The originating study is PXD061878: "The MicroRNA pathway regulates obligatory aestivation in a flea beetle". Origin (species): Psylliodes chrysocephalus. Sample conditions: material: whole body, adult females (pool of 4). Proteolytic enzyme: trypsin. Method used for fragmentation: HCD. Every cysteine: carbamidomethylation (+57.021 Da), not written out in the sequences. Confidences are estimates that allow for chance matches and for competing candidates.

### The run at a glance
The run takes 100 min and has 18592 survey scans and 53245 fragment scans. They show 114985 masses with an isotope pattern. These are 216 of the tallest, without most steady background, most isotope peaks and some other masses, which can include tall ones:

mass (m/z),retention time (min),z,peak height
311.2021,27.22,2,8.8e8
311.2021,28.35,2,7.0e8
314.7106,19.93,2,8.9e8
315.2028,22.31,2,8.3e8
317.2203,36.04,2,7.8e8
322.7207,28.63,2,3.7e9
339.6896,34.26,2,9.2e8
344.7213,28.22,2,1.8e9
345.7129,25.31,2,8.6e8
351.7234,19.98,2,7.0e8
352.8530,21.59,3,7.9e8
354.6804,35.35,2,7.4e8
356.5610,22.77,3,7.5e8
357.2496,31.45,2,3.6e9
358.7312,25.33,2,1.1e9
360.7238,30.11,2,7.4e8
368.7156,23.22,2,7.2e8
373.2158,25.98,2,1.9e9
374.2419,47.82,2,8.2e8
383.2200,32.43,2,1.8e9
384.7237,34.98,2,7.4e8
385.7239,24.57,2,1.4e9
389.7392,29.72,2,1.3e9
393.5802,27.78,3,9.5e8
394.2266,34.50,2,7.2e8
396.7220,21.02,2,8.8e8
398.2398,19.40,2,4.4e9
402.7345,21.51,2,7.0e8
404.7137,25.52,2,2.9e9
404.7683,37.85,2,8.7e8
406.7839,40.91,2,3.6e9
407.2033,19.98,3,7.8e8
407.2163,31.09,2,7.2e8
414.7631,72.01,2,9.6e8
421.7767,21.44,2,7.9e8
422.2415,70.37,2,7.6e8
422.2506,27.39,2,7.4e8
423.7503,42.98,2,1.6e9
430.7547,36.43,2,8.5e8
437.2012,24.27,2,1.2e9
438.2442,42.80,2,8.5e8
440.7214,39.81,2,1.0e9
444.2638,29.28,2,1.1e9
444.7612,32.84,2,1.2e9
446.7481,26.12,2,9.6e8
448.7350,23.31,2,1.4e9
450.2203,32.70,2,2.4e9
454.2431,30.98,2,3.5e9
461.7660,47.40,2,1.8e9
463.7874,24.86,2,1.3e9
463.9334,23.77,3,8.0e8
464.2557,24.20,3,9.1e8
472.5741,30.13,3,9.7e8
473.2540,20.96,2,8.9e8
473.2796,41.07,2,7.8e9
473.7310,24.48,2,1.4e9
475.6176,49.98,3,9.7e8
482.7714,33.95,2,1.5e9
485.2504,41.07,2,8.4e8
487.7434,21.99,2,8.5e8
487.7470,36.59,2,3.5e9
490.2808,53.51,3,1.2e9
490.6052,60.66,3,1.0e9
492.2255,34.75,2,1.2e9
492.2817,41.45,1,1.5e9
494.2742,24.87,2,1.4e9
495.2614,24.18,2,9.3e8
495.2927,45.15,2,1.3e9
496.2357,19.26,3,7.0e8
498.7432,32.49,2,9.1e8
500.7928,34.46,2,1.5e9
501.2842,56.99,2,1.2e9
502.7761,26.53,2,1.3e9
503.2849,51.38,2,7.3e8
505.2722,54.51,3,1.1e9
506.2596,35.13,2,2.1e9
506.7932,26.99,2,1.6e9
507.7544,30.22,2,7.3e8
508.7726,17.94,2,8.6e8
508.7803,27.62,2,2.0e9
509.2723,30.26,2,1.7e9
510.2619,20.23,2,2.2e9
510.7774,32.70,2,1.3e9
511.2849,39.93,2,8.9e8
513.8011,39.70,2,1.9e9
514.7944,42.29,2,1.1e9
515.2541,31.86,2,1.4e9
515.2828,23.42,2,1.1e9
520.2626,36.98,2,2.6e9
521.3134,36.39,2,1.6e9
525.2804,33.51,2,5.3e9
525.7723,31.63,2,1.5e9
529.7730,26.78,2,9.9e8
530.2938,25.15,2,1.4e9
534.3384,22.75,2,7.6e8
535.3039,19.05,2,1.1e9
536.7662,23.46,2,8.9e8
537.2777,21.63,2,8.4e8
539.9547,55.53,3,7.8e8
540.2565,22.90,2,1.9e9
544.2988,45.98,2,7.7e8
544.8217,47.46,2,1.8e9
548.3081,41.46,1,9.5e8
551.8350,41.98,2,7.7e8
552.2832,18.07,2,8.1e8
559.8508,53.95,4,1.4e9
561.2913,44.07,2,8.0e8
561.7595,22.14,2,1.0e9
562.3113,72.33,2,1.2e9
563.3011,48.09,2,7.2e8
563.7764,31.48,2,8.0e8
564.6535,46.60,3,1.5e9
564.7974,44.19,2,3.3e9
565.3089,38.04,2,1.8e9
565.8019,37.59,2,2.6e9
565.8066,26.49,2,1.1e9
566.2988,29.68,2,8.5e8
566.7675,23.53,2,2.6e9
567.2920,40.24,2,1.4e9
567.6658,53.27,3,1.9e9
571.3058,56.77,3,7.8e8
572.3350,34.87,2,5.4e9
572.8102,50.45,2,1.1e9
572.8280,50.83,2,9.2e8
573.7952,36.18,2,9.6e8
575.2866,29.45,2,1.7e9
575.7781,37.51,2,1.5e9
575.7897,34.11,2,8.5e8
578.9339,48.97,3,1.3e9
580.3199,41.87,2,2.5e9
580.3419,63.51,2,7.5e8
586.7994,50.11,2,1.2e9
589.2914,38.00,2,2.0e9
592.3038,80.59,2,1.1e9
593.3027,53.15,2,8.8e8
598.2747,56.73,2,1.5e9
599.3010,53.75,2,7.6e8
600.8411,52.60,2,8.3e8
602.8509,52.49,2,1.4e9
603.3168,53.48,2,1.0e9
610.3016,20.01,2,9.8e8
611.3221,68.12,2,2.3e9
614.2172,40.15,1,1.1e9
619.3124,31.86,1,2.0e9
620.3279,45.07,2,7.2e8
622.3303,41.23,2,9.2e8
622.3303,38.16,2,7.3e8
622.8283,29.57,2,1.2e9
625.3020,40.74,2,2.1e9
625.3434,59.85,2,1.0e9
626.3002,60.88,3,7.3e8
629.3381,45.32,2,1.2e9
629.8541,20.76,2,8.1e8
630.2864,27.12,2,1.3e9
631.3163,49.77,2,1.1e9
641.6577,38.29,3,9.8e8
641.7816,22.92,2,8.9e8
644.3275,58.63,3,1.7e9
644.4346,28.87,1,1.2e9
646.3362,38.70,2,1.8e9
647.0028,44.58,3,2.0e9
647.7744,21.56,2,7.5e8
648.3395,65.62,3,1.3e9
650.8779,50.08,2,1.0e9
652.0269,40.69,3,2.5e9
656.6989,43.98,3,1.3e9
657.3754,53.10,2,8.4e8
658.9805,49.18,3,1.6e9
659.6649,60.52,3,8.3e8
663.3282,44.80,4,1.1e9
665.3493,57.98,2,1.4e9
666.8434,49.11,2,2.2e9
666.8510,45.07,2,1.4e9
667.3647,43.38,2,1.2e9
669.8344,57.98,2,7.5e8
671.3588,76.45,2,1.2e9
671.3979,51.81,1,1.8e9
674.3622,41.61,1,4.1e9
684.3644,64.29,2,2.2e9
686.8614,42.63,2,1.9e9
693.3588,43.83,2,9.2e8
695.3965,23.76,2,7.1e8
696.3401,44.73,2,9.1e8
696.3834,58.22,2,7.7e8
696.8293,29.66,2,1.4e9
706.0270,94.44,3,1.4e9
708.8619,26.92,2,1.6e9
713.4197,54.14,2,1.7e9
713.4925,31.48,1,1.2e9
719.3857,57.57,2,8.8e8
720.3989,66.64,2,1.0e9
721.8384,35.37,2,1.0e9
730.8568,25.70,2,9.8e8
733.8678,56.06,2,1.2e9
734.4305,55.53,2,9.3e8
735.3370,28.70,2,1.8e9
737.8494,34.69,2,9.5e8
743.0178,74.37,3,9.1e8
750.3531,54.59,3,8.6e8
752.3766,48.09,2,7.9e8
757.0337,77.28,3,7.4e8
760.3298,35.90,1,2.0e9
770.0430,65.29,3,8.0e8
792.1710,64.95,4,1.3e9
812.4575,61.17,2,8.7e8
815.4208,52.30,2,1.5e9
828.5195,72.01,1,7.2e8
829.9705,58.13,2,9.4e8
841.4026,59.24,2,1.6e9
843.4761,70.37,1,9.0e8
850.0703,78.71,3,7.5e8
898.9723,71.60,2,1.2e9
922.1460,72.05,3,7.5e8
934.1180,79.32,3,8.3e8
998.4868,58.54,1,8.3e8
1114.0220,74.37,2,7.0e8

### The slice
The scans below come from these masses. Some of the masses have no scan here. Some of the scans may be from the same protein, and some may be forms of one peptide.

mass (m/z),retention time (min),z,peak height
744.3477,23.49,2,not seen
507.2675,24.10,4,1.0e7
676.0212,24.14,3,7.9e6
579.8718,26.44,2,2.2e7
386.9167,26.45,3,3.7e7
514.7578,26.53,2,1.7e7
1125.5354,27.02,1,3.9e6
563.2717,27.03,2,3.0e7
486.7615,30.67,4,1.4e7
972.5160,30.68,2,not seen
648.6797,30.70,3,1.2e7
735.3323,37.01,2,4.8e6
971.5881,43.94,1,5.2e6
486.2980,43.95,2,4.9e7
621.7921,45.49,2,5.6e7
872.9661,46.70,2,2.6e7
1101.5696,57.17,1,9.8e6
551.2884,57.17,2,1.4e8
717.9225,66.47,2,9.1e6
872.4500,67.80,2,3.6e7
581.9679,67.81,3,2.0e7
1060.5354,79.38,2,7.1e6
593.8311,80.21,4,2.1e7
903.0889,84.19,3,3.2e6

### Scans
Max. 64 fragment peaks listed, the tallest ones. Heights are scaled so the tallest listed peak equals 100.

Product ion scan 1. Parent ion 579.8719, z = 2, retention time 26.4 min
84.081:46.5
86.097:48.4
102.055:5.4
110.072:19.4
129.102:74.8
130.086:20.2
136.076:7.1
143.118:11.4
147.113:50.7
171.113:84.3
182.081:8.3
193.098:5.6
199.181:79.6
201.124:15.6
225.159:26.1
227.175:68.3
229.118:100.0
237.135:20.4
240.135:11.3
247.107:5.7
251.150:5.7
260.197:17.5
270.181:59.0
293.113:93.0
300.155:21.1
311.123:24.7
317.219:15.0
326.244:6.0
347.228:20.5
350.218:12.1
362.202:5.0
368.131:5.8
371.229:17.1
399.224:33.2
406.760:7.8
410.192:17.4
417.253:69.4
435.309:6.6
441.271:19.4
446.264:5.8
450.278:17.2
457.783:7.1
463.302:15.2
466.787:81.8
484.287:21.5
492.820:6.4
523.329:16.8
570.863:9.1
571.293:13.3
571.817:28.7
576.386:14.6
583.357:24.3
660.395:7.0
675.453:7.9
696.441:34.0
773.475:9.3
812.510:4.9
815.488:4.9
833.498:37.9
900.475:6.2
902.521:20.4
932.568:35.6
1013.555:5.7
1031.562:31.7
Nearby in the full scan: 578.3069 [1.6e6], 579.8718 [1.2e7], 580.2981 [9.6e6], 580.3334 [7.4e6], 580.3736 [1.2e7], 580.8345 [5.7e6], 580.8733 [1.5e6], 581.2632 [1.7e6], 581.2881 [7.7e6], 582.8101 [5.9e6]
Best candidate: LIVHLVHSLK
Confidence: 99%
Competing matches: nothing close
Source protein: acetyl-CoA C-acetyltransferase (PSYICH_LOCUS9328, A0A9P0CYT3)
Fragment matches: 84.08 [imm. K-NH3], 86.10 [imm. L/I], 110.07 [imm. H], 129.10 [y1-H2O], 130.09 [y1-NH3], 147.11 [y1], 199.18 [a2], 201.12 [internal-SL], 227.18 [b2], 237.14 [internal-VH], 251.15 [internal-HL], 260.20 [y2], 326.24 [b3], 347.23 [y3], 350.22 [internal-IVH], 406.76 [b7^2], 417.25 [y7^2], 435.31 [a4], 441.27 [b8-H2O^2], 450.28 [b8^2], 457.78 [y8-H2O^2], 463.30 [b4], 466.79 [y8^2], 484.29 [y4], 523.33 [y9^2], 570.86 [precursor-H2O^2], 576.39 [b5], 583.36 [y5], 675.45 [b6], 696.44 [y6], 812.51 [b7], 815.49 [y7-H2O], 833.50 [y7], 932.57 [y8]

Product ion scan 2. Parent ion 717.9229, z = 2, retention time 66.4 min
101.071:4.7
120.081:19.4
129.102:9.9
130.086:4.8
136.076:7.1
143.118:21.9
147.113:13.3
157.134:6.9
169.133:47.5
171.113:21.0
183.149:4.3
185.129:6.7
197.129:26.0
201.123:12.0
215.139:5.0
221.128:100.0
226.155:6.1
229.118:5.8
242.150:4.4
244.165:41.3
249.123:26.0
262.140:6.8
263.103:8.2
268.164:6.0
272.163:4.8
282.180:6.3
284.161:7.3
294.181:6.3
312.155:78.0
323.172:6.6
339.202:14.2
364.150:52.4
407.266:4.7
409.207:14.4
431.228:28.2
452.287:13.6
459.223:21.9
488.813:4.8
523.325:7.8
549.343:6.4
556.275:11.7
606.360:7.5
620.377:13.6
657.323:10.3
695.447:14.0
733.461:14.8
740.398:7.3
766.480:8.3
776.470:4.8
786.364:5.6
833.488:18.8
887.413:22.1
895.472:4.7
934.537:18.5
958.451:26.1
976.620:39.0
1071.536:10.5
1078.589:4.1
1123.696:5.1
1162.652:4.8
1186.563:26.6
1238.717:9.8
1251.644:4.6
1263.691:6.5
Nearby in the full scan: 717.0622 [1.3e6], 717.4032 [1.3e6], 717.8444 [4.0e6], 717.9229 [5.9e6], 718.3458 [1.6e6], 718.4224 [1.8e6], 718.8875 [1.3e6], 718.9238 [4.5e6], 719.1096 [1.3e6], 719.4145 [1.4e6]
Best candidate: PVDFPIAPAVAIPK
Confidence: 99%
Competing matches: nothing close
Source protein: acetyl-CoA C-acetyltransferase (PSYICH_LOCUS9328, A0A9P0CYT3)
Fragment matches: 120.08 [imm. F], 129.10 [y1-H2O], 130.09 [y1-NH3], 147.11 [y1], 169.13 [a2], 197.13 [b2], 226.16 [y2-H2O], 242.15 [internal-AVA], 244.17 [y2], 268.16 [internal-PAV], 282.18 [internal-PIA], 284.16 [a3], 312.16 [b3], 339.20 [internal-APAV], 431.23 [a4], 452.29 [internal-PAVAI], 459.22 [b4], 488.81 [y10^2], 549.34 [internal-PIAPAV], 556.28 [b5], 695.45 [y7], 740.40 [b7], 766.48 [y8], 976.62 [y10], 1078.59 [b11], 1123.70 [y11], 1238.72 [y12]

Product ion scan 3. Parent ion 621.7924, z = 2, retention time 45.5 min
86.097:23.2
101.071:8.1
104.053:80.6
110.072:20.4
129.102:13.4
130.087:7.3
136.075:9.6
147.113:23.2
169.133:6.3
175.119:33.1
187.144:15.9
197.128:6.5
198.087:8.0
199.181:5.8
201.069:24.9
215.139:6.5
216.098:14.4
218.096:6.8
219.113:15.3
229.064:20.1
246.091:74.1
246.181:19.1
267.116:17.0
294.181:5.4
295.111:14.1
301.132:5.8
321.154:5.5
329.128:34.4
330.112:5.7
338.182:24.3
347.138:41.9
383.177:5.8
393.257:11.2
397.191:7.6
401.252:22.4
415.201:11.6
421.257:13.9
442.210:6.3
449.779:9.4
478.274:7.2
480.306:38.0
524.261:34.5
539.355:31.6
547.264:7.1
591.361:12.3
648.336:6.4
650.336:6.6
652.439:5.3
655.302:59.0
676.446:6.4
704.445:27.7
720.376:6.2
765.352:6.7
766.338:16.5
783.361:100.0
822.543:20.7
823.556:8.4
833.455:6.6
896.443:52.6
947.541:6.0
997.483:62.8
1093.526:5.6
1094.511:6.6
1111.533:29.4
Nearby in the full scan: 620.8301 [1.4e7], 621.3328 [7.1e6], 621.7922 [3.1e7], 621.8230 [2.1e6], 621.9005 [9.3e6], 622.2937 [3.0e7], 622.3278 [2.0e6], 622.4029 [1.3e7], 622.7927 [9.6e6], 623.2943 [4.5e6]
Best candidate: MNTLQMWYR
Confidence: 99%
Competing matches: nothing close
Source protein: Probable NADH dehydrogenase [ubiquinone] iron-sulfur protein 7, mitochondrial (PSYICH_LOCUS9331, A0A9P0CU49)
Fragment matches: 86.10 [imm. L/I], 101.07 [imm. Q], 104.05 [imm. M], 136.08 [imm. Y], 175.12 [y1], 187.14 [internal-TL-CO], 197.13 [internal-TL-H2O], 198.09 [internal-NT-H2O], 215.14 [internal-TL], 216.10 [internal-NT], 218.10 [a2], 229.06 [b2-NH3], 246.09 [b2], 321.15 [y2-NH3], 329.13 [b3-H2O], 330.11 [b3-NH3], 338.18 [y2], 347.14 [b3], 442.21 [b4-H2O], 524.26 [y3], 547.26 [y8-H2O^2], 655.30 [y4], 766.34 [y5-NH3], 783.36 [y5], 896.44 [y6], 997.48 [y7], 1093.53 [y8-H2O], 1094.51 [y8-NH3], 1111.53 [y8]
Likely co-fragmented peptide: LGIHGLLPPVVK/2 at m/z 621.90, with 147.11 [y1], 246.18 [y2], 421.26 [b4], 478.27 [b5], 539.36 [y5], 591.36 [b6], 652.44 [y6], 704.45 [b7], 822.54 [y8]

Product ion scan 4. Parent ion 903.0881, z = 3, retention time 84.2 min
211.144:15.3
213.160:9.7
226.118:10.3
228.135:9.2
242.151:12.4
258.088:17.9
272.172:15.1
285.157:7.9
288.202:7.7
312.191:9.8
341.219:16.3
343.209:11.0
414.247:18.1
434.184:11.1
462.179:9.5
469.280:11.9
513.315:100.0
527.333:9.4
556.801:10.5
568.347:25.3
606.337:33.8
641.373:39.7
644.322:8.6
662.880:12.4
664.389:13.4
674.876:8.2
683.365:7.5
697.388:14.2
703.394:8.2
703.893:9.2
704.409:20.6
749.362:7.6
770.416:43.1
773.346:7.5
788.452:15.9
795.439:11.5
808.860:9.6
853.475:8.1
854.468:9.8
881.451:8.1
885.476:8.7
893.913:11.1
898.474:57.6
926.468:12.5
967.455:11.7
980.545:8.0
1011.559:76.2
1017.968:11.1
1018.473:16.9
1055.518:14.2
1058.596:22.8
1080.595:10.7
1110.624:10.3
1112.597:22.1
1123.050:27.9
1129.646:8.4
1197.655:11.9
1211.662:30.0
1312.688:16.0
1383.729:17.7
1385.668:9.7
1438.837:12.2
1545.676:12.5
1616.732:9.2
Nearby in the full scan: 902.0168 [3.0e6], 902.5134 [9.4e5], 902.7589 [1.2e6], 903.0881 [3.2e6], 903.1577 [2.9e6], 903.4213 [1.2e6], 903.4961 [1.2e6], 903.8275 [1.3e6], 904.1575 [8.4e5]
Best candidate: GSMWPLTFGLACCAVEMMHIAAPR selected as M+1
Confidence: 99%
Competing matches: nothing close
Source protein: Probable NADH dehydrogenase [ubiquinone] iron-sulfur protein 7, mitochondrial (PSYICH_LOCUS9331, A0A9P0CU49)
Fragment matches: 242.15 [internal-GLA], 258.09 [b3-H2O], 272.17 [y2], 312.19 [internal-PLT], 343.21 [y3], 414.25 [y4], 434.18 [a4], 462.18 [b4], 527.33 [y5], 664.39 [y6], 773.35 [y13^2], 795.44 [y7], 808.86 [y14^2], 893.91 [y16^2], 926.47 [y8], 967.46 [y17^2], 1017.97 [y18^2], 1018.47 [y18^2 13C], 1055.52 [y9], 1123.05 [y20^2], 1385.67 [y12], 1545.68 [y13], 1616.73 [y14]

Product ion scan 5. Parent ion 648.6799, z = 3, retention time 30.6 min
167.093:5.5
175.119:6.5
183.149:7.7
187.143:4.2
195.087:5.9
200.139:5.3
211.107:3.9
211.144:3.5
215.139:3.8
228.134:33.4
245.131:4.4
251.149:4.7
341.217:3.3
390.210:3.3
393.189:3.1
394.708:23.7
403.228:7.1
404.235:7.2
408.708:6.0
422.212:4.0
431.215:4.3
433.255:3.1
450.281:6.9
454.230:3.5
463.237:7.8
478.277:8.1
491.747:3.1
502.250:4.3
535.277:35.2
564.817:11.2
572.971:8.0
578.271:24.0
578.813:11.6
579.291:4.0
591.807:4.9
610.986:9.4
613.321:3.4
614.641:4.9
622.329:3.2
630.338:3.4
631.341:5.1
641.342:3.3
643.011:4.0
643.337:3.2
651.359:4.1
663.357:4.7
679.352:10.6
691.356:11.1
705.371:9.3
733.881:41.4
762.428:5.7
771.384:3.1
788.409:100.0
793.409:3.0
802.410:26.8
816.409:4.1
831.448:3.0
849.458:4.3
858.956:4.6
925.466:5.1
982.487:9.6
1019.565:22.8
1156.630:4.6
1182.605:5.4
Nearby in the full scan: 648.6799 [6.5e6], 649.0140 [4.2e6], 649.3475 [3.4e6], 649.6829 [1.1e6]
Best candidate: INIHGGAVSLGHPIGMSGAR
Confidence: 99%
Competing matches: nothing close
Source protein: acetyl-CoA C-acetyltransferase (PSYICH_LOCUS9328, A0A9P0CYT3)
Fragment matches: 167.09 [internal-HG-CO], 175.12 [y1], 183.15 [internal-PI-CO], 195.09 [internal-HG], 200.14 [a2], 211.11 [b2-NH3], 211.14 [internal-PI], 228.13 [b2], 251.15 [internal-IH], 341.22 [b3], 390.21 [y4], 394.71 [y8^2], 422.21 [internal-NIHG], 450.28 [a4], 454.23 [y9-H2O^2], 463.24 [y9^2], 478.28 [b4], 491.75 [y10^2], 535.28 [y17^3], 572.97 [y18^3], 578.27 [y6], 578.81 [b12^2], 591.81 [y12^2], 610.99 [y19^3], 641.34 [y13^2], 663.36 [b7], 691.36 [y7], 705.37 [y15^2], 733.88 [y16^2], 762.43 [b8], 771.38 [y8-NH3], 788.41 [y8], 793.41 [y17-H2O^2], 802.41 [y17^2], 831.45 [b9-H2O], 849.46 [b9], 858.96 [y18^2], 925.47 [y9], 982.49 [y10], 1019.57 [b11], 1156.63 [b12], 1182.61 [y12]

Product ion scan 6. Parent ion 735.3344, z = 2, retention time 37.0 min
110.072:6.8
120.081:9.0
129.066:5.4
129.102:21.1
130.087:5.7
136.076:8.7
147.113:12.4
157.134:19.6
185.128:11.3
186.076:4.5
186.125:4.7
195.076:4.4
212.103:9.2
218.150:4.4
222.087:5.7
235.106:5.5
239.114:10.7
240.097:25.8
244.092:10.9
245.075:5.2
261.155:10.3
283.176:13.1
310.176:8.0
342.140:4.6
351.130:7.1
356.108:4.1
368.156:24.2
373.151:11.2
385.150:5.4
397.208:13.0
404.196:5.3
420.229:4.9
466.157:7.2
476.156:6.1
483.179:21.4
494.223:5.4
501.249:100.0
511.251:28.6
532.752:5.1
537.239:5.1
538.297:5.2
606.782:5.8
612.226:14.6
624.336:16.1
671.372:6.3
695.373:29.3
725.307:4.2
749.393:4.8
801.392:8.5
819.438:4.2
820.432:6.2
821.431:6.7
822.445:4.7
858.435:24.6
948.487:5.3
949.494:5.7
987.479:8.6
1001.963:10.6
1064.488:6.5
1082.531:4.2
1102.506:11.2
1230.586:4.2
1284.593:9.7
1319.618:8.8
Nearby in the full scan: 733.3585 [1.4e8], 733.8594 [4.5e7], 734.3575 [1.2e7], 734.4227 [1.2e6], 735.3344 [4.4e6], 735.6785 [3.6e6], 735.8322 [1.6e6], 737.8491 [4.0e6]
Best candidate: [-17.0265]-QQQDEYAINSYK
Confidence: 99%
Competing matches: nothing close
Source protein: acetyl-CoA C-acetyltransferase (PSYICH_LOCUS9328, A0A9P0CYT3)
Fragment matches: 129.10 [y1-H2O], 130.09 [y1-NH3], 136.08 [imm. Y], 147.11 [y1], 157.13 [internal-AI-CO], 185.13 [internal-AI], 212.10 [a2], 222.09 [b2-H2O], 235.11 [internal-YA], 240.10 [b2], 244.09 [internal-QD], 245.08 [internal-DE], 310.18 [y2], 351.13 [b3-NH3], 368.16 [b3], 397.21 [y3], 466.16 [b4-NH3], 483.18 [b4], 494.22 [y4-NH3], 511.25 [y4], 606.78 [y10-H2O^2], 612.23 [b5], 624.34 [y5], 695.37 [y6], 858.44 [y7], 987.48 [y8], 1102.51 [y9]

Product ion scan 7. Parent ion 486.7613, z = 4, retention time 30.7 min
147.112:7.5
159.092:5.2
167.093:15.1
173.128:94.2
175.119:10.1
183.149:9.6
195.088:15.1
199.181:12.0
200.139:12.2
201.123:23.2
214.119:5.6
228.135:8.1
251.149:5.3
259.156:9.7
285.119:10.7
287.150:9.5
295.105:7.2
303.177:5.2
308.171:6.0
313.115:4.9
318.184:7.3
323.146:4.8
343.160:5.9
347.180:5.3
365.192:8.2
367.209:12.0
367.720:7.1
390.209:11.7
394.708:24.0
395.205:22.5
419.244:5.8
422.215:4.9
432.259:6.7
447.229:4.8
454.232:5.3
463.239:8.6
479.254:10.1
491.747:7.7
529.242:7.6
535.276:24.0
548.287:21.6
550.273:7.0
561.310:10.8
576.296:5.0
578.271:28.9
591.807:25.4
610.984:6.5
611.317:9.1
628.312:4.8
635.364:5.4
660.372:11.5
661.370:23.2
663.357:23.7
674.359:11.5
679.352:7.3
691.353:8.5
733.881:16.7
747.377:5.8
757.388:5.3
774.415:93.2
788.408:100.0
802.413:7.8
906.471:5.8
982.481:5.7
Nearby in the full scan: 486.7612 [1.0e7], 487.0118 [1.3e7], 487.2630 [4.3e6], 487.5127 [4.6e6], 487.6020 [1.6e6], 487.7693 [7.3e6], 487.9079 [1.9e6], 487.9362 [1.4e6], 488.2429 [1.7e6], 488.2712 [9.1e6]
The same neutral mass as scan 5, in a different charge state and at about the same time. The peaks in common include scan 5's y9^2, y10, y10^2, y12^2, y16^2, y17^2, y17^3 and y19^3.
Best candidate: INIHGGAVSLGHPIGMSGAR
Confidence: 99%
Competing matches: nothing close
Source protein: acetyl-CoA C-acetyltransferase (PSYICH_LOCUS9328, A0A9P0CYT3)
Fragment matches: 175.12 [y1], 200.14 [a2], 228.14 [b2], 303.18 [y3], 308.17 [internal-IHG], 323.15 [internal-HGGA], 365.19 [internal-NIH], 390.21 [y4], 394.71 [y8^2], 395.21 [internal-SLGH], 422.22 [internal-NIHG], 454.23 [y9-H2O^2], 463.24 [y9^2], 491.75 [y10^2], 535.28 [y17^3], 548.29 [y11^2], 578.27 [y6], 591.81 [y12^2], 610.98 [y19^3], 611.32 [y19^3 13C], 635.36 [a7], 663.36 [b7], 691.35 [y7], 733.88 [y16^2], 788.41 [y8], 802.41 [y17^2], 982.48 [y10]

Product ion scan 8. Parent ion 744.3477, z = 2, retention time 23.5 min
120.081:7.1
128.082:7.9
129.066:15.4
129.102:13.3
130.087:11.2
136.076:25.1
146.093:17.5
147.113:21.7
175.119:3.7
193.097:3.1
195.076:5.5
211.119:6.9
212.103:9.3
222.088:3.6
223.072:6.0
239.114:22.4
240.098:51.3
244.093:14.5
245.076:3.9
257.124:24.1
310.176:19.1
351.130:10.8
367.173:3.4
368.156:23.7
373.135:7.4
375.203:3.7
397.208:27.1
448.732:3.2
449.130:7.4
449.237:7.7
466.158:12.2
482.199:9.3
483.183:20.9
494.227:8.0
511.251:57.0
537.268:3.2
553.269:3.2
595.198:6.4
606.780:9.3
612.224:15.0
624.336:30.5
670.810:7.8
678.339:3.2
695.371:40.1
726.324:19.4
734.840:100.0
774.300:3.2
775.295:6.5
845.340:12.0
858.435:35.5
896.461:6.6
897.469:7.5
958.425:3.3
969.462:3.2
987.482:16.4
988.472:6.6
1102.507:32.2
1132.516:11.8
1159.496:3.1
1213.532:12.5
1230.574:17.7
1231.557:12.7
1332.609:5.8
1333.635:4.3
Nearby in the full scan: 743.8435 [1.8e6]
Best candidate: QQQDEYAINSYK selected as M+1
Confidence: 99%
Competing matches: nothing close
Source protein: acetyl-CoA C-acetyltransferase (PSYICH_LOCUS9328, A0A9P0CYT3)
Fragment matches: 129.10 [y1-H2O], 130.09 [y1-NH3], 136.08 [imm. Y], 147.11 [y1], 239.11 [b2-H2O], 240.10 [b2-NH3], 244.09 [internal-QD], 245.08 [internal-DE], 257.12 [b2], 310.18 [y2], 367.17 [b3-H2O], 368.16 [b3-NH3], 373.14 [internal-QDE], 397.21 [y3], 482.20 [b4-H2O], 483.18 [b4-NH3], 494.23 [y4-NH3], 511.25 [y4], 606.78 [y10-H2O^2], 612.22 [b5-NH3], 624.34 [y5], 670.81 [y11-H2O^2], 695.37 [y6], 734.84 [precursor-H2O^2], 774.30 [b6-H2O], 775.30 [b6-NH3], 845.34 [b7-H2O], 858.44 [y7], 958.43 [b8-H2O], 969.46 [y8-H2O], 987.48 [y8], 1102.51 [y9], 1159.50 [b10-H2O], 1213.53 [y10-NH3], 1230.57 [y10]

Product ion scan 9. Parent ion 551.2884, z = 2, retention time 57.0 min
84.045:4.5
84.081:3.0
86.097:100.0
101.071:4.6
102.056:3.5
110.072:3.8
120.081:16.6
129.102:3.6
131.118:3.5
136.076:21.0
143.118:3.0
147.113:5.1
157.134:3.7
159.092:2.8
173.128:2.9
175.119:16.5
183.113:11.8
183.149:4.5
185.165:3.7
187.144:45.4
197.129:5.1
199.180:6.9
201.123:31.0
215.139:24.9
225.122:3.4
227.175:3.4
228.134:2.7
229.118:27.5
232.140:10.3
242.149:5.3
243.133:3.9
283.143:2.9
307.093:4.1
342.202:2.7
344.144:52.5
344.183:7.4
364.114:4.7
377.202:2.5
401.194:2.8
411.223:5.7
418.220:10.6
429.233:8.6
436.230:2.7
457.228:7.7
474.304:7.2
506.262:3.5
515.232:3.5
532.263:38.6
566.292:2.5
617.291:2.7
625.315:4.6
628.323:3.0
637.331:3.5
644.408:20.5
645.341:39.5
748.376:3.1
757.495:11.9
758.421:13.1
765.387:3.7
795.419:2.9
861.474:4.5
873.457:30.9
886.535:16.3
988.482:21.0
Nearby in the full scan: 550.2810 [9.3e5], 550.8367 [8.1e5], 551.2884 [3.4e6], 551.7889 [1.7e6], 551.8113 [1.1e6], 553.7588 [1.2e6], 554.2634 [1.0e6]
Best candidate: LDDLLNWGR
Confidence: 98%
Competing matches: nothing close
Source protein: Probable NADH dehydrogenase [ubiquinone] iron-sulfur protein 7, mitochondrial (PSYICH_LOCUS9331, A0A9P0CU49)
Fragment matches: 86.10 [imm. L/I], 159.09 [imm. W], 175.12 [y1], 199.18 [internal-LL-CO], 201.12 [a2], 227.18 [internal-LL], 228.13 [internal-LN], 229.12 [b2], 232.14 [y2], 342.20 [internal-DLL], 344.14 [b3], 401.19 [y3-NH3], 418.22 [y3], 429.23 [a4], 457.23 [b4], 515.23 [y4-NH3], 532.26 [y4], 628.32 [y5-NH3], 645.34 [y5], 873.46 [y7], 988.48 [y8]
Likely co-fragmented peptide: TLELGISVLR/2 at m/z 550.84, with 215.14 [b2], 344.18 [b3], 474.30 [y4], 644.41 [y6], 757.50 [y7], 886.54 [y8]

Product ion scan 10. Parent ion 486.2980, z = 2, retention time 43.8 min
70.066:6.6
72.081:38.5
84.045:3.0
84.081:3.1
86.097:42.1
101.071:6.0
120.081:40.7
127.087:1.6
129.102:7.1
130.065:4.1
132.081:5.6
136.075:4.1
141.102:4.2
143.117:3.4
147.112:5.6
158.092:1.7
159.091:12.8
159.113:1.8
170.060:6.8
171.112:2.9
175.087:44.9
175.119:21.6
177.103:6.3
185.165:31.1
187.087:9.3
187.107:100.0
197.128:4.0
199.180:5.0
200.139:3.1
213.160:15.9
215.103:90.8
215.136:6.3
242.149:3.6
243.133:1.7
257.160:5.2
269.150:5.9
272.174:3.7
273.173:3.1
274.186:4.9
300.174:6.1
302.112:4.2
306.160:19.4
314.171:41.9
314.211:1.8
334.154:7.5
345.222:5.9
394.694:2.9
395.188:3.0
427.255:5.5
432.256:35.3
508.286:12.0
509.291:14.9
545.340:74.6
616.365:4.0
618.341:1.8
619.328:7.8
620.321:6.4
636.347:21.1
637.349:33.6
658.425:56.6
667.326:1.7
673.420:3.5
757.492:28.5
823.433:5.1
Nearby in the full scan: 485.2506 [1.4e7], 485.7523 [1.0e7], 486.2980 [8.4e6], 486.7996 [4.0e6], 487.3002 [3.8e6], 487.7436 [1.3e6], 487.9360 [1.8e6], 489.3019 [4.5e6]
Best candidate: DVVIISAVR
Confidence: 99%
Competing matches: nothing close
Source protein: acetyl-CoA C-acetyltransferase (PSYICH_LOCUS9328, A0A9P0CYT3)
Fragment matches: 72.08 [imm. V], 86.10 [imm. L/I], 143.12 [internal-AV-CO], 158.09 [y1-NH3], 171.11 [internal-AV], 175.12 [y1], 185.17 [internal-VI-CO], 187.11 [a2], 213.16 [internal-VI], 215.10 [b2], 257.16 [y2-NH3], 273.17 [y5^2], 274.19 [y2], 314.17 [b3], 345.22 [y3], 427.26 [b4], 432.26 [y4], 545.34 [y5], 658.43 [y6], 757.49 [y7]

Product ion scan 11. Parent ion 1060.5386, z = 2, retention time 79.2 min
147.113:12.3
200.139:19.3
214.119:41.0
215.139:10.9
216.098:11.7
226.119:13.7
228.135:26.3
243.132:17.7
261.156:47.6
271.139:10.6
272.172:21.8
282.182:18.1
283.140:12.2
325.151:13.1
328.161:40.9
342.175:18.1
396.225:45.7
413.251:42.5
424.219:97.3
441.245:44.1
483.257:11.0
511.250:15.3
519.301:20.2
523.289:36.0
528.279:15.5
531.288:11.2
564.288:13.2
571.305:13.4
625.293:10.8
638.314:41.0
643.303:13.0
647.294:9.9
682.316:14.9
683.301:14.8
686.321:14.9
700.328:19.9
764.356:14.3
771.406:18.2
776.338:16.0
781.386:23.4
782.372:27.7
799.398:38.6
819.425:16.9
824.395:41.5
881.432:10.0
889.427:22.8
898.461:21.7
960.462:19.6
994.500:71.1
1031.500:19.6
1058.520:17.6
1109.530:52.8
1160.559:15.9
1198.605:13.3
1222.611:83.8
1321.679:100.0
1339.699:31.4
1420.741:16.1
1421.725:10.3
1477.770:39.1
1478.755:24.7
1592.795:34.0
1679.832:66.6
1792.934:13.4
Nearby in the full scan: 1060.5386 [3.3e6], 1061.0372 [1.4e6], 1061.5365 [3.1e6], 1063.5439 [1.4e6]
Best candidate: GGVNLSDGVVLDGLWDVYNK
Confidence: 99%
Competing matches: nothing close
Source protein: acetyl-CoA C-acetyltransferase (PSYICH_LOCUS9328, A0A9P0CYT3)
Fragment matches: 147.11 [y1], 200.14 [internal-NL-CO], 214.12 [b3], 228.14 [internal-NL], 261.16 [y2], 271.14 [internal-GVN], 328.16 [b4], 413.25 [a5], 424.22 [y3], 441.25 [b5], 511.25 [b6-NH3], 523.29 [y4], 528.28 [b6], 625.29 [b7-H2O], 638.31 [y5], 643.30 [b7], 682.32 [b8-H2O], 683.30 [b8-NH3], 700.33 [b8], 781.39 [b9-H2O], 782.37 [b9-NH3], 799.40 [b9], 824.40 [y6], 881.43 [b10-NH3], 898.46 [b10], 994.50 [y8], 1109.53 [y9], 1222.61 [y10], 1321.68 [y11], 1420.74 [y12], 1477.77 [y13], 1592.80 [y14], 1679.83 [y15]

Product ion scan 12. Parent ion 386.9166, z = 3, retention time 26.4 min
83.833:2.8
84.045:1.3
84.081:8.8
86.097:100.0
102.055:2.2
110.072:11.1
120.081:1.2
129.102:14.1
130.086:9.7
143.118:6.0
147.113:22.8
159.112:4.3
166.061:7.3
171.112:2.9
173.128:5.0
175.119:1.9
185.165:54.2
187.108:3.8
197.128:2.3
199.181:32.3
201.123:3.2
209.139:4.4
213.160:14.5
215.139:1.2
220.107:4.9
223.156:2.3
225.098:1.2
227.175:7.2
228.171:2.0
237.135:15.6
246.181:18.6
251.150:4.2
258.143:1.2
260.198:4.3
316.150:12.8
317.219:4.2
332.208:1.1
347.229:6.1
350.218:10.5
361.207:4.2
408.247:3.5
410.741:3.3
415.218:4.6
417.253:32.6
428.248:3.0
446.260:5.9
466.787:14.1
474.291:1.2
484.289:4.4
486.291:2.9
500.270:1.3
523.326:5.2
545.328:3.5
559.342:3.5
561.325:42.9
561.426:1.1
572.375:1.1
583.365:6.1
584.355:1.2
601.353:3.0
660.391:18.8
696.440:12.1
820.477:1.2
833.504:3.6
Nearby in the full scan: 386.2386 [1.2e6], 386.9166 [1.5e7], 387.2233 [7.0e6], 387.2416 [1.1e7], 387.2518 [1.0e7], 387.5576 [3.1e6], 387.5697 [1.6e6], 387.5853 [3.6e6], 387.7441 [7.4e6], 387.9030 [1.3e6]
The same neutral mass as scan 1, in a different charge state and at about the same time. Recurring here: scan 1's y2, y3, y4, y6, y7, y7^2, y8^2 and y9^2.
Best candidate: LIVHLVHSLK
Confidence: 99%
Competing matches: nothing close
Source protein: acetyl-CoA C-acetyltransferase (PSYICH_LOCUS9328, A0A9P0CYT3)
Fragment matches: 84.08 [imm. K-NH3], 86.10 [imm. L/I], 110.07 [imm. H], 129.10 [y1-H2O], 130.09 [y1-NH3], 147.11 [y1], 173.13 [internal-SL-CO], 185.17 [internal-IV-CO], 199.18 [a2], 201.12 [internal-SL], 209.14 [internal-VH-CO], 213.16 [internal-IV], 223.16 [internal-HL-CO], 225.10 [internal-HS], 227.18 [b2], 237.14 [internal-VH], 251.15 [internal-HL], 260.20 [y2], 347.23 [y3], 350.22 [internal-IVH], 408.25 [y7-H2O^2], 417.25 [y7^2], 466.79 [y8^2], 484.29 [y4], 523.33 [y9^2], 696.44 [y6], 833.50 [y7]

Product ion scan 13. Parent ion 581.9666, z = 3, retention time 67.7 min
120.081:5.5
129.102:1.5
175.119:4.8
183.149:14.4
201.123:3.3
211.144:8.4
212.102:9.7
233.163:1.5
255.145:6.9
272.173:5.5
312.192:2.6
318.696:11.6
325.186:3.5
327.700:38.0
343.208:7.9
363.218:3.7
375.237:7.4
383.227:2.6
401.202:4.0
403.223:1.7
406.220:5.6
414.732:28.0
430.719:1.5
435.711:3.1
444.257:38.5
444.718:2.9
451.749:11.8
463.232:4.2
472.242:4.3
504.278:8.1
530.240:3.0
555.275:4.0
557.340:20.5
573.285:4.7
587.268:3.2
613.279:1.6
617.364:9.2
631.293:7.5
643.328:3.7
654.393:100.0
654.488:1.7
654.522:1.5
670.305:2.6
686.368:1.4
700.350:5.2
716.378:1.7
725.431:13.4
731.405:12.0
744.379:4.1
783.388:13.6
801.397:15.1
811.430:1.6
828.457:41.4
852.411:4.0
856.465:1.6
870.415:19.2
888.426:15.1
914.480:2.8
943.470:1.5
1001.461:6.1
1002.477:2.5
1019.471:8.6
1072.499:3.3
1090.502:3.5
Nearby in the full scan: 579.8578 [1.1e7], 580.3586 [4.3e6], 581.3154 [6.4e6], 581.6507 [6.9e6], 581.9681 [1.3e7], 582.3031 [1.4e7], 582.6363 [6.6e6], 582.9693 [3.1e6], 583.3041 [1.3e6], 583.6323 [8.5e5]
Best candidate: TPMGPFLGSMAPLTAPR
Confidence: 98%
Competing matches: nothing close
Source protein: acetyl-CoA C-acetyltransferase (PSYICH_LOCUS9328, A0A9P0CYT3)
Fragment matches: 120.08 [imm. F], 175.12 [y1], 183.15 [internal-PL-CO], 211.14 [internal-PL], 255.15 [y2-NH3], 272.17 [y2], 312.19 [internal-PLT], 318.70 [y6-H2O^2], 327.70 [y6^2], 343.21 [y3], 363.22 [y7^2], 383.23 [internal-APLT], 444.26 [y4], 530.24 [internal-PMGPF], 557.34 [y5], 613.28 [b6-H2O], 631.29 [b6], 643.33 [internal-PMGPFL], 654.39 [y6], 716.38 [a7], 725.43 [y7], 744.38 [b7], 783.39 [b8-H2O], 801.40 [b8], 856.47 [y8], 870.42 [b9-H2O], 888.43 [b9], 1001.46 [b10-H2O], 1019.47 [b10], 1072.50 [b11-H2O], 1090.50 [b11]

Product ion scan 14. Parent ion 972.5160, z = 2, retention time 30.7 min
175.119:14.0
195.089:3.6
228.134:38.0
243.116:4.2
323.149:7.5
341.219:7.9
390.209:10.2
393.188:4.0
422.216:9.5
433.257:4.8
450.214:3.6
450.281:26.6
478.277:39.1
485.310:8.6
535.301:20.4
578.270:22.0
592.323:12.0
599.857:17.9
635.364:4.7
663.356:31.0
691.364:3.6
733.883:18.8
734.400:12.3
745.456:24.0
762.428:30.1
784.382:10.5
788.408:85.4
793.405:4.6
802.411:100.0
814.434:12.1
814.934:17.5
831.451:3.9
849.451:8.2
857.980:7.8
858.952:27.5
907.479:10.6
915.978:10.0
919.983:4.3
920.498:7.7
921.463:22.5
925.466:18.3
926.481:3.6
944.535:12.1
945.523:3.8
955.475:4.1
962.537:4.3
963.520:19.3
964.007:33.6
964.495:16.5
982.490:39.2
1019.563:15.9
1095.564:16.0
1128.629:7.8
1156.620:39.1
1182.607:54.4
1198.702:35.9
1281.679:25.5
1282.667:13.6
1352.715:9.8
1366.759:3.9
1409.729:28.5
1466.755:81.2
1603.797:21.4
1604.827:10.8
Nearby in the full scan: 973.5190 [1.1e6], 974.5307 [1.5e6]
Same neutral mass as scan 5, at another charge and at about the same time. Shared peaks include that scan's y7, y8, y9, y10, y12, y16^2, y17^2 and y18^2.
Best candidate: INIHGGAVSLGHPIGMSGAR
Confidence: 99%
Competing matches: nothing close
Source protein: acetyl-CoA C-acetyltransferase (PSYICH_LOCUS9328, A0A9P0CYT3)
Fragment matches: 175.12 [y1], 195.09 [internal-HG], 228.13 [b2], 323.15 [internal-HGGA], 341.22 [b3], 390.21 [y4], 422.22 [internal-NIHG], 450.28 [a4], 478.28 [b4], 535.30 [b5], 578.27 [y6], 592.32 [b6], 635.36 [a7], 663.36 [b7], 691.36 [y7], 733.88 [y16^2], 762.43 [b8], 788.41 [y8], 793.41 [y17-H2O^2], 802.41 [y17^2], 831.45 [b9-H2O], 849.45 [b9], 858.95 [y18^2], 915.98 [y19^2], 925.47 [y9], 944.54 [b10-H2O], 945.52 [b10-NH3], 962.54 [b10], 963.52 [precursor-H2O^2], 964.01 [precursor-NH3^2], 982.49 [y10], 1019.56 [b11], 1095.56 [y11], 1128.63 [a12], 1156.62 [b12], 1182.61 [y12], 1281.68 [y13], 1352.72 [y14], 1366.76 [b14], 1409.73 [y15], 1466.76 [y16], 1603.80 [y17]

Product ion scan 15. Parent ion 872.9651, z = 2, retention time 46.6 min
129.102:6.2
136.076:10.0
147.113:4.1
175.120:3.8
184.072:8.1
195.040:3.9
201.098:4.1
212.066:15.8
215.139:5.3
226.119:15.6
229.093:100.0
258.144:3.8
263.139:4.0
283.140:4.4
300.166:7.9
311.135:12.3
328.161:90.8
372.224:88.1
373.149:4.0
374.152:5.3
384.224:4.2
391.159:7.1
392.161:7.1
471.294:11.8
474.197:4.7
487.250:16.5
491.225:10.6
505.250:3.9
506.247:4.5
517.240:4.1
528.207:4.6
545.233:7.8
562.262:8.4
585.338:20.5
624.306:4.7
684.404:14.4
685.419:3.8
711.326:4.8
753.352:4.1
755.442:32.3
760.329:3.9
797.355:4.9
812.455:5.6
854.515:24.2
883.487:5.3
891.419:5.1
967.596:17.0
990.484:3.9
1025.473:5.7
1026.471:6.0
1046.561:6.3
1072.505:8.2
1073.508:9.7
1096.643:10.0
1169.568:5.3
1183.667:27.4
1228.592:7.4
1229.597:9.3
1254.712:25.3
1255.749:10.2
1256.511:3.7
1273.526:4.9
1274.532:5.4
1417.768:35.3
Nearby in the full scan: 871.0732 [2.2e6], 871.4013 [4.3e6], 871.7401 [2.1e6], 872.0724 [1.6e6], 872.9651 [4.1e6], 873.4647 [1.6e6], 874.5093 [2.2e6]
Best candidate: NNVYASELVAVNVPQK
Confidence: 99%
Competing matches: nothing close
Source protein: acetyl-CoA C-acetyltransferase (PSYICH_LOCUS9328, A0A9P0CYT3)
Fragment matches: 129.10 [y1-H2O], 136.08 [imm. Y], 147.11 [y1], 201.10 [a2], 212.07 [b2-NH3], 226.12 [internal-PQ], 229.09 [b2], 258.14 [y2-NH3], 263.14 [internal-VY], 300.17 [a3], 311.14 [b3-NH3], 328.16 [b3], 372.22 [y3], 384.22 [internal-VAVN], 471.29 [y4], 474.20 [b4-NH3], 491.23 [b4], 545.23 [b5-NH3], 562.26 [b5], 585.34 [y5], 684.40 [y6], 755.44 [y7], 760.33 [b7-H2O], 854.52 [y8], 891.42 [b8], 967.60 [y9], 990.48 [b9], 1096.64 [y10], 1183.67 [y11], 1254.71 [y12], 1417.77 [y13]

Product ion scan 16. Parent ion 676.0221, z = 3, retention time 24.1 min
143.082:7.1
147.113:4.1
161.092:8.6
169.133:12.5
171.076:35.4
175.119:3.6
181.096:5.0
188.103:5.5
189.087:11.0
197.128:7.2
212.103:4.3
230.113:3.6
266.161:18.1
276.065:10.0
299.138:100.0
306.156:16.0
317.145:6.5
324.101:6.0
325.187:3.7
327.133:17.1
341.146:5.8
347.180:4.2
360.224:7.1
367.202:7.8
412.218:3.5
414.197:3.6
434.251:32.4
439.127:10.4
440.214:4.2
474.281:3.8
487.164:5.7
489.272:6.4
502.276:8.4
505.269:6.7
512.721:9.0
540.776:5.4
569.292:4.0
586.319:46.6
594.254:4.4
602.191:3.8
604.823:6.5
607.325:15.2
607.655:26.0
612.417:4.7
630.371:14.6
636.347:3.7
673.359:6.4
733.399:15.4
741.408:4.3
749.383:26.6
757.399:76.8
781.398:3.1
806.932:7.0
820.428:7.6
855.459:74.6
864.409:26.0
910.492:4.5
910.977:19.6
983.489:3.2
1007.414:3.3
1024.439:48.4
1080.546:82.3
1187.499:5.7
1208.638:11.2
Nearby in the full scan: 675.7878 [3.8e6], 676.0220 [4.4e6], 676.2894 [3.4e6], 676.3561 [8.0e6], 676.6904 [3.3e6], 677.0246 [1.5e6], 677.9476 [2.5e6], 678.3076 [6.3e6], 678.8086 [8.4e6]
Best candidate: STQPVPAHKPYSPFQVSR
Confidence: 99%
Competing matches: nothing close
Source protein: Probable NADH dehydrogenase [ubiquinone] iron-sulfur protein 7, mitochondrial (PSYICH_LOCUS9331, A0A9P0CU49)
Fragment matches: 161.09 [a2], 169.13 [internal-PV-CO], 171.08 [b2-H2O], 175.12 [y1], 189.09 [b2], 197.13 [internal-PV], 212.10 [internal-TQ-H2O], 230.11 [internal-TQ], 266.16 [internal-HK], 299.14 [b3-H2O], 306.16 [internal-PAH], 317.15 [b3], 325.19 [internal-QPV], 367.20 [y6^2], 414.20 [b4], 434.25 [internal-PAHK], 489.27 [y4], 502.28 [internal-PVPAH], 540.78 [y9^2], 604.82 [y10^2], 630.37 [internal-PVPAHK], 636.35 [y5], 673.36 [y11^2], 733.40 [y6], 757.40 [y13^2], 806.93 [y14^2], 820.43 [y7], 855.46 [y15^2], 910.49 [y16-H2O^2], 910.98 [y16-NH3^2], 983.49 [y8], 1080.55 [y9], 1208.64 [y10]

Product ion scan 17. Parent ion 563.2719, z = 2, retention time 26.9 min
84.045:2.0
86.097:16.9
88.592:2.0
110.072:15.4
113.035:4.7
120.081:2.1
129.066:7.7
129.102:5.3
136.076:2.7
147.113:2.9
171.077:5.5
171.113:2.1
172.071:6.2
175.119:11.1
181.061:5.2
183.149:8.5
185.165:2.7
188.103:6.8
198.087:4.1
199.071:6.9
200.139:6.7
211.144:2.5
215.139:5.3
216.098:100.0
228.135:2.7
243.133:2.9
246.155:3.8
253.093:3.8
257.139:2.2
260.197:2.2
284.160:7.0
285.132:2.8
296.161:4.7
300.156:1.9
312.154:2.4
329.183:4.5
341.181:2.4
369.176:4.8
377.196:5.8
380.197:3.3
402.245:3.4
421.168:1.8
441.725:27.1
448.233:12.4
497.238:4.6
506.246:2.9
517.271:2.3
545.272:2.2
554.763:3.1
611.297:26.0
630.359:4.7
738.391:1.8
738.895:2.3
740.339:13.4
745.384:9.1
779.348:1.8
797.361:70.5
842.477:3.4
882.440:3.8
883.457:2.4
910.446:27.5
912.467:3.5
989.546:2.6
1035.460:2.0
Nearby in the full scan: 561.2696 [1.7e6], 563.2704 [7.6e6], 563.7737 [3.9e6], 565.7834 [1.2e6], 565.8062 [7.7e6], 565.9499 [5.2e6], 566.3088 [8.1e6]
Best candidate: TNIGEYAMAR
Confidence: 99%
Competing matches: nothing close
Source protein: Probable NADH dehydrogenase [ubiquinone] iron-sulfur protein 7, mitochondrial (PSYICH_LOCUS9331, A0A9P0CU49)
Fragment matches: 84.05 [imm. E-H2O], 86.10 [imm. L/I], 136.08 [imm. Y], 171.11 [internal-IG], 175.12 [y1], 188.10 [a2], 198.09 [b2-H2O], 199.07 [b2-NH3], 200.14 [internal-NI-CO], 216.10 [b2], 228.14 [internal-NI], 246.16 [y2], 300.16 [internal-IGE], 312.15 [b3-NH3], 329.18 [b3], 369.18 [b4-NH3], 377.20 [y3], 448.23 [y4], 497.24 [b5-H2O], 554.76 [precursor-NH3^2], 611.30 [y5], 740.34 [y6], 779.35 [y7-H2O], 797.36 [y7], 910.45 [y8]

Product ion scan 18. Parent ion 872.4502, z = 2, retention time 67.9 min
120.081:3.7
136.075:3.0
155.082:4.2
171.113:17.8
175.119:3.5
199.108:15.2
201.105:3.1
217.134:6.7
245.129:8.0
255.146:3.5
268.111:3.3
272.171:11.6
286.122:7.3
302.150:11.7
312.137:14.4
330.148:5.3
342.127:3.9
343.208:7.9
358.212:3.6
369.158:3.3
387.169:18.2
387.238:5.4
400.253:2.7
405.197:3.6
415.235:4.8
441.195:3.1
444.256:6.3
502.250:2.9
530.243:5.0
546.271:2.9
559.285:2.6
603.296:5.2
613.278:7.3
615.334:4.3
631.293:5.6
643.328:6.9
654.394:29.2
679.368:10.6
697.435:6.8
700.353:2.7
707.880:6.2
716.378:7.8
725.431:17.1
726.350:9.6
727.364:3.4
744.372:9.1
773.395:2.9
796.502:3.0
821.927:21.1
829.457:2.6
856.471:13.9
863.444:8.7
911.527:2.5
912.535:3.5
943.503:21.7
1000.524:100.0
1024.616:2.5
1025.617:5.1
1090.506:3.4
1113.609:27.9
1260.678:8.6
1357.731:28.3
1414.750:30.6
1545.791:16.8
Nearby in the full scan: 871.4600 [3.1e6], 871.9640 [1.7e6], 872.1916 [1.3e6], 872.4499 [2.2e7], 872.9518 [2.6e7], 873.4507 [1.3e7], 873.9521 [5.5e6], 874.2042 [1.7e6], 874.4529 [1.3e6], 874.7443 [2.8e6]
The same neutral mass as scan 13, in a different charge state and at about the same time. Shared peaks include scan 13's b11, y1, y2, y3, y4, y6, y7 and y8.
Best candidate: TPMGPFLGSMAPLTAPR
Confidence: 99%
Competing matches: nothing close
Source protein: acetyl-CoA C-acetyltransferase (PSYICH_LOCUS9328, A0A9P0CYT3)
Fragment matches: 120.08 [imm. F], 155.08 [internal-GP], 171.11 [a2], 175.12 [y1], 199.11 [b2], 217.13 [internal-PF-CO], 245.13 [internal-PF], 255.15 [y2-NH3], 272.17 [y2], 286.12 [internal-PMG], 302.15 [a3], 312.14 [b3-H2O], 330.15 [b3], 343.21 [y3], 358.21 [internal-PFL], 369.16 [b4-H2O], 387.17 [b4], 415.24 [internal-GPFL], 444.26 [y4], 530.24 [internal-PMGPF], 603.30 [a6], 613.28 [b6-H2O], 631.29 [b6], 643.33 [internal-PMGPFL], 654.39 [y6], 679.37 [y13^2], 707.88 [y14^2], 716.38 [a7], 725.43 [y7], 744.37 [b7], 773.40 [y15^2], 821.93 [y16^2], 856.47 [y8], 863.44 [precursor-H2O^2], 943.50 [y9], 1000.52 [y10], 1090.51 [b11], 1113.61 [y11], 1260.68 [y12], 1357.73 [y13], 1414.75 [y14], 1545.79 [y15]

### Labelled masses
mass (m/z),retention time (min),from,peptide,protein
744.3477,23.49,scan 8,QQQDEYAINSYK selected as M+1,acetyl-CoA C-acetyltransferase (A0A9P0CYT3)
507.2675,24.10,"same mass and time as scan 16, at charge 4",STQPVPAHKPYSPFQVSR,"Probable NADH dehydrogenase [ubiquinone] iron-sulfur protein 7, mitochondrial (A0A9P0CU49)"
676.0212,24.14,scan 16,STQPVPAHKPYSPFQVSR,"Probable NADH dehydrogenase [ubiquinone] iron-sulfur protein 7, mitochondrial (A0A9P0CU49)"
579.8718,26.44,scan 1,LIVHLVHSLK,acetyl-CoA C-acetyltransferase (A0A9P0CYT3)
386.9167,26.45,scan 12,LIVHLVHSLK,acetyl-CoA C-acetyltransferase (A0A9P0CYT3)
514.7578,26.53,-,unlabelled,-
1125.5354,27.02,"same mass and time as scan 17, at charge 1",TNIGEYAMAR,"Probable NADH dehydrogenase [ubiquinone] iron-sulfur protein 7, mitochondrial (A0A9P0CU49)"
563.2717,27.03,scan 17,TNIGEYAMAR,"Probable NADH dehydrogenase [ubiquinone] iron-sulfur protein 7, mitochondrial (A0A9P0CU49)"
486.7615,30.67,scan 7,INIHGGAVSLGHPIGMSGAR,acetyl-CoA C-acetyltransferase (A0A9P0CYT3)
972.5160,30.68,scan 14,INIHGGAVSLGHPIGMSGAR,acetyl-CoA C-acetyltransferase (A0A9P0CYT3)
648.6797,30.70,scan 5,INIHGGAVSLGHPIGMSGAR,acetyl-CoA C-acetyltransferase (A0A9P0CYT3)
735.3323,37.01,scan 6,[-17.0265]-QQQDEYAINSYK,acetyl-CoA C-acetyltransferase (A0A9P0CYT3)
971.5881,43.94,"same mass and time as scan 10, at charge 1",DVVIISAVR,acetyl-CoA C-acetyltransferase (A0A9P0CYT3)
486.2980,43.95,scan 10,DVVIISAVR,acetyl-CoA C-acetyltransferase (A0A9P0CYT3)
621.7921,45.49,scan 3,MNTLQMWYR,"Probable NADH dehydrogenase [ubiquinone] iron-sulfur protein 7, mitochondrial (A0A9P0CU49)"
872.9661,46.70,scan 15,NNVYASELVAVNVPQK,acetyl-CoA C-acetyltransferase (A0A9P0CYT3)
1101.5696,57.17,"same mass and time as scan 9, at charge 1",LDDLLNWGR,"Probable NADH dehydrogenase [ubiquinone] iron-sulfur protein 7, mitochondrial (A0A9P0CU49)"
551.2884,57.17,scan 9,LDDLLNWGR,"Probable NADH dehydrogenase [ubiquinone] iron-sulfur protein 7, mitochondrial (A0A9P0CU49)"
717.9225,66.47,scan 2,PVDFPIAPAVAIPK,acetyl-CoA C-acetyltransferase (A0A9P0CYT3)
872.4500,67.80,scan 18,TPMGPFLGSMAPLTAPR,acetyl-CoA C-acetyltransferase (A0A9P0CYT3)
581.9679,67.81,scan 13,TPMGPFLGSMAPLTAPR,acetyl-CoA C-acetyltransferase (A0A9P0CYT3)
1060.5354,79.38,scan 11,GGVNLSDGVVLDGLWDVYNK,acetyl-CoA C-acetyltransferase (A0A9P0CYT3)
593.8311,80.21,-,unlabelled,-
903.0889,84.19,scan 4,GSMWPLTFGLACCAVEMMHIAAPR selected as M+1,"Probable NADH dehydrogenase [ubiquinone] iron-sulfur protein 7, mitochondrial (A0A9P0CU49)"

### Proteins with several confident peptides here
- Scans 1, 2, 5, 6, 7, 8, 10, 11, 12, 13, 14, 15 and 18: 8 peptides of acetyl-CoA C-acetyltransferase (PSYICH_LOCUS9328, A0A9P0CYT3). These scans cover residues 23-48, 153-172, 191-202, 210-225, 305-318 and 357-386 of its 410 residues.
- Scans 3, 4, 9, 16 and 17: 5 peptides of Probable NADH dehydrogenase [ubiquinone] iron-sulfur protein 7, mitochondrial (PSYICH_LOCUS9331, A0A9P0CU49). These scans cover residues 41-77, 79-102 and 206-214 of its 215 residues.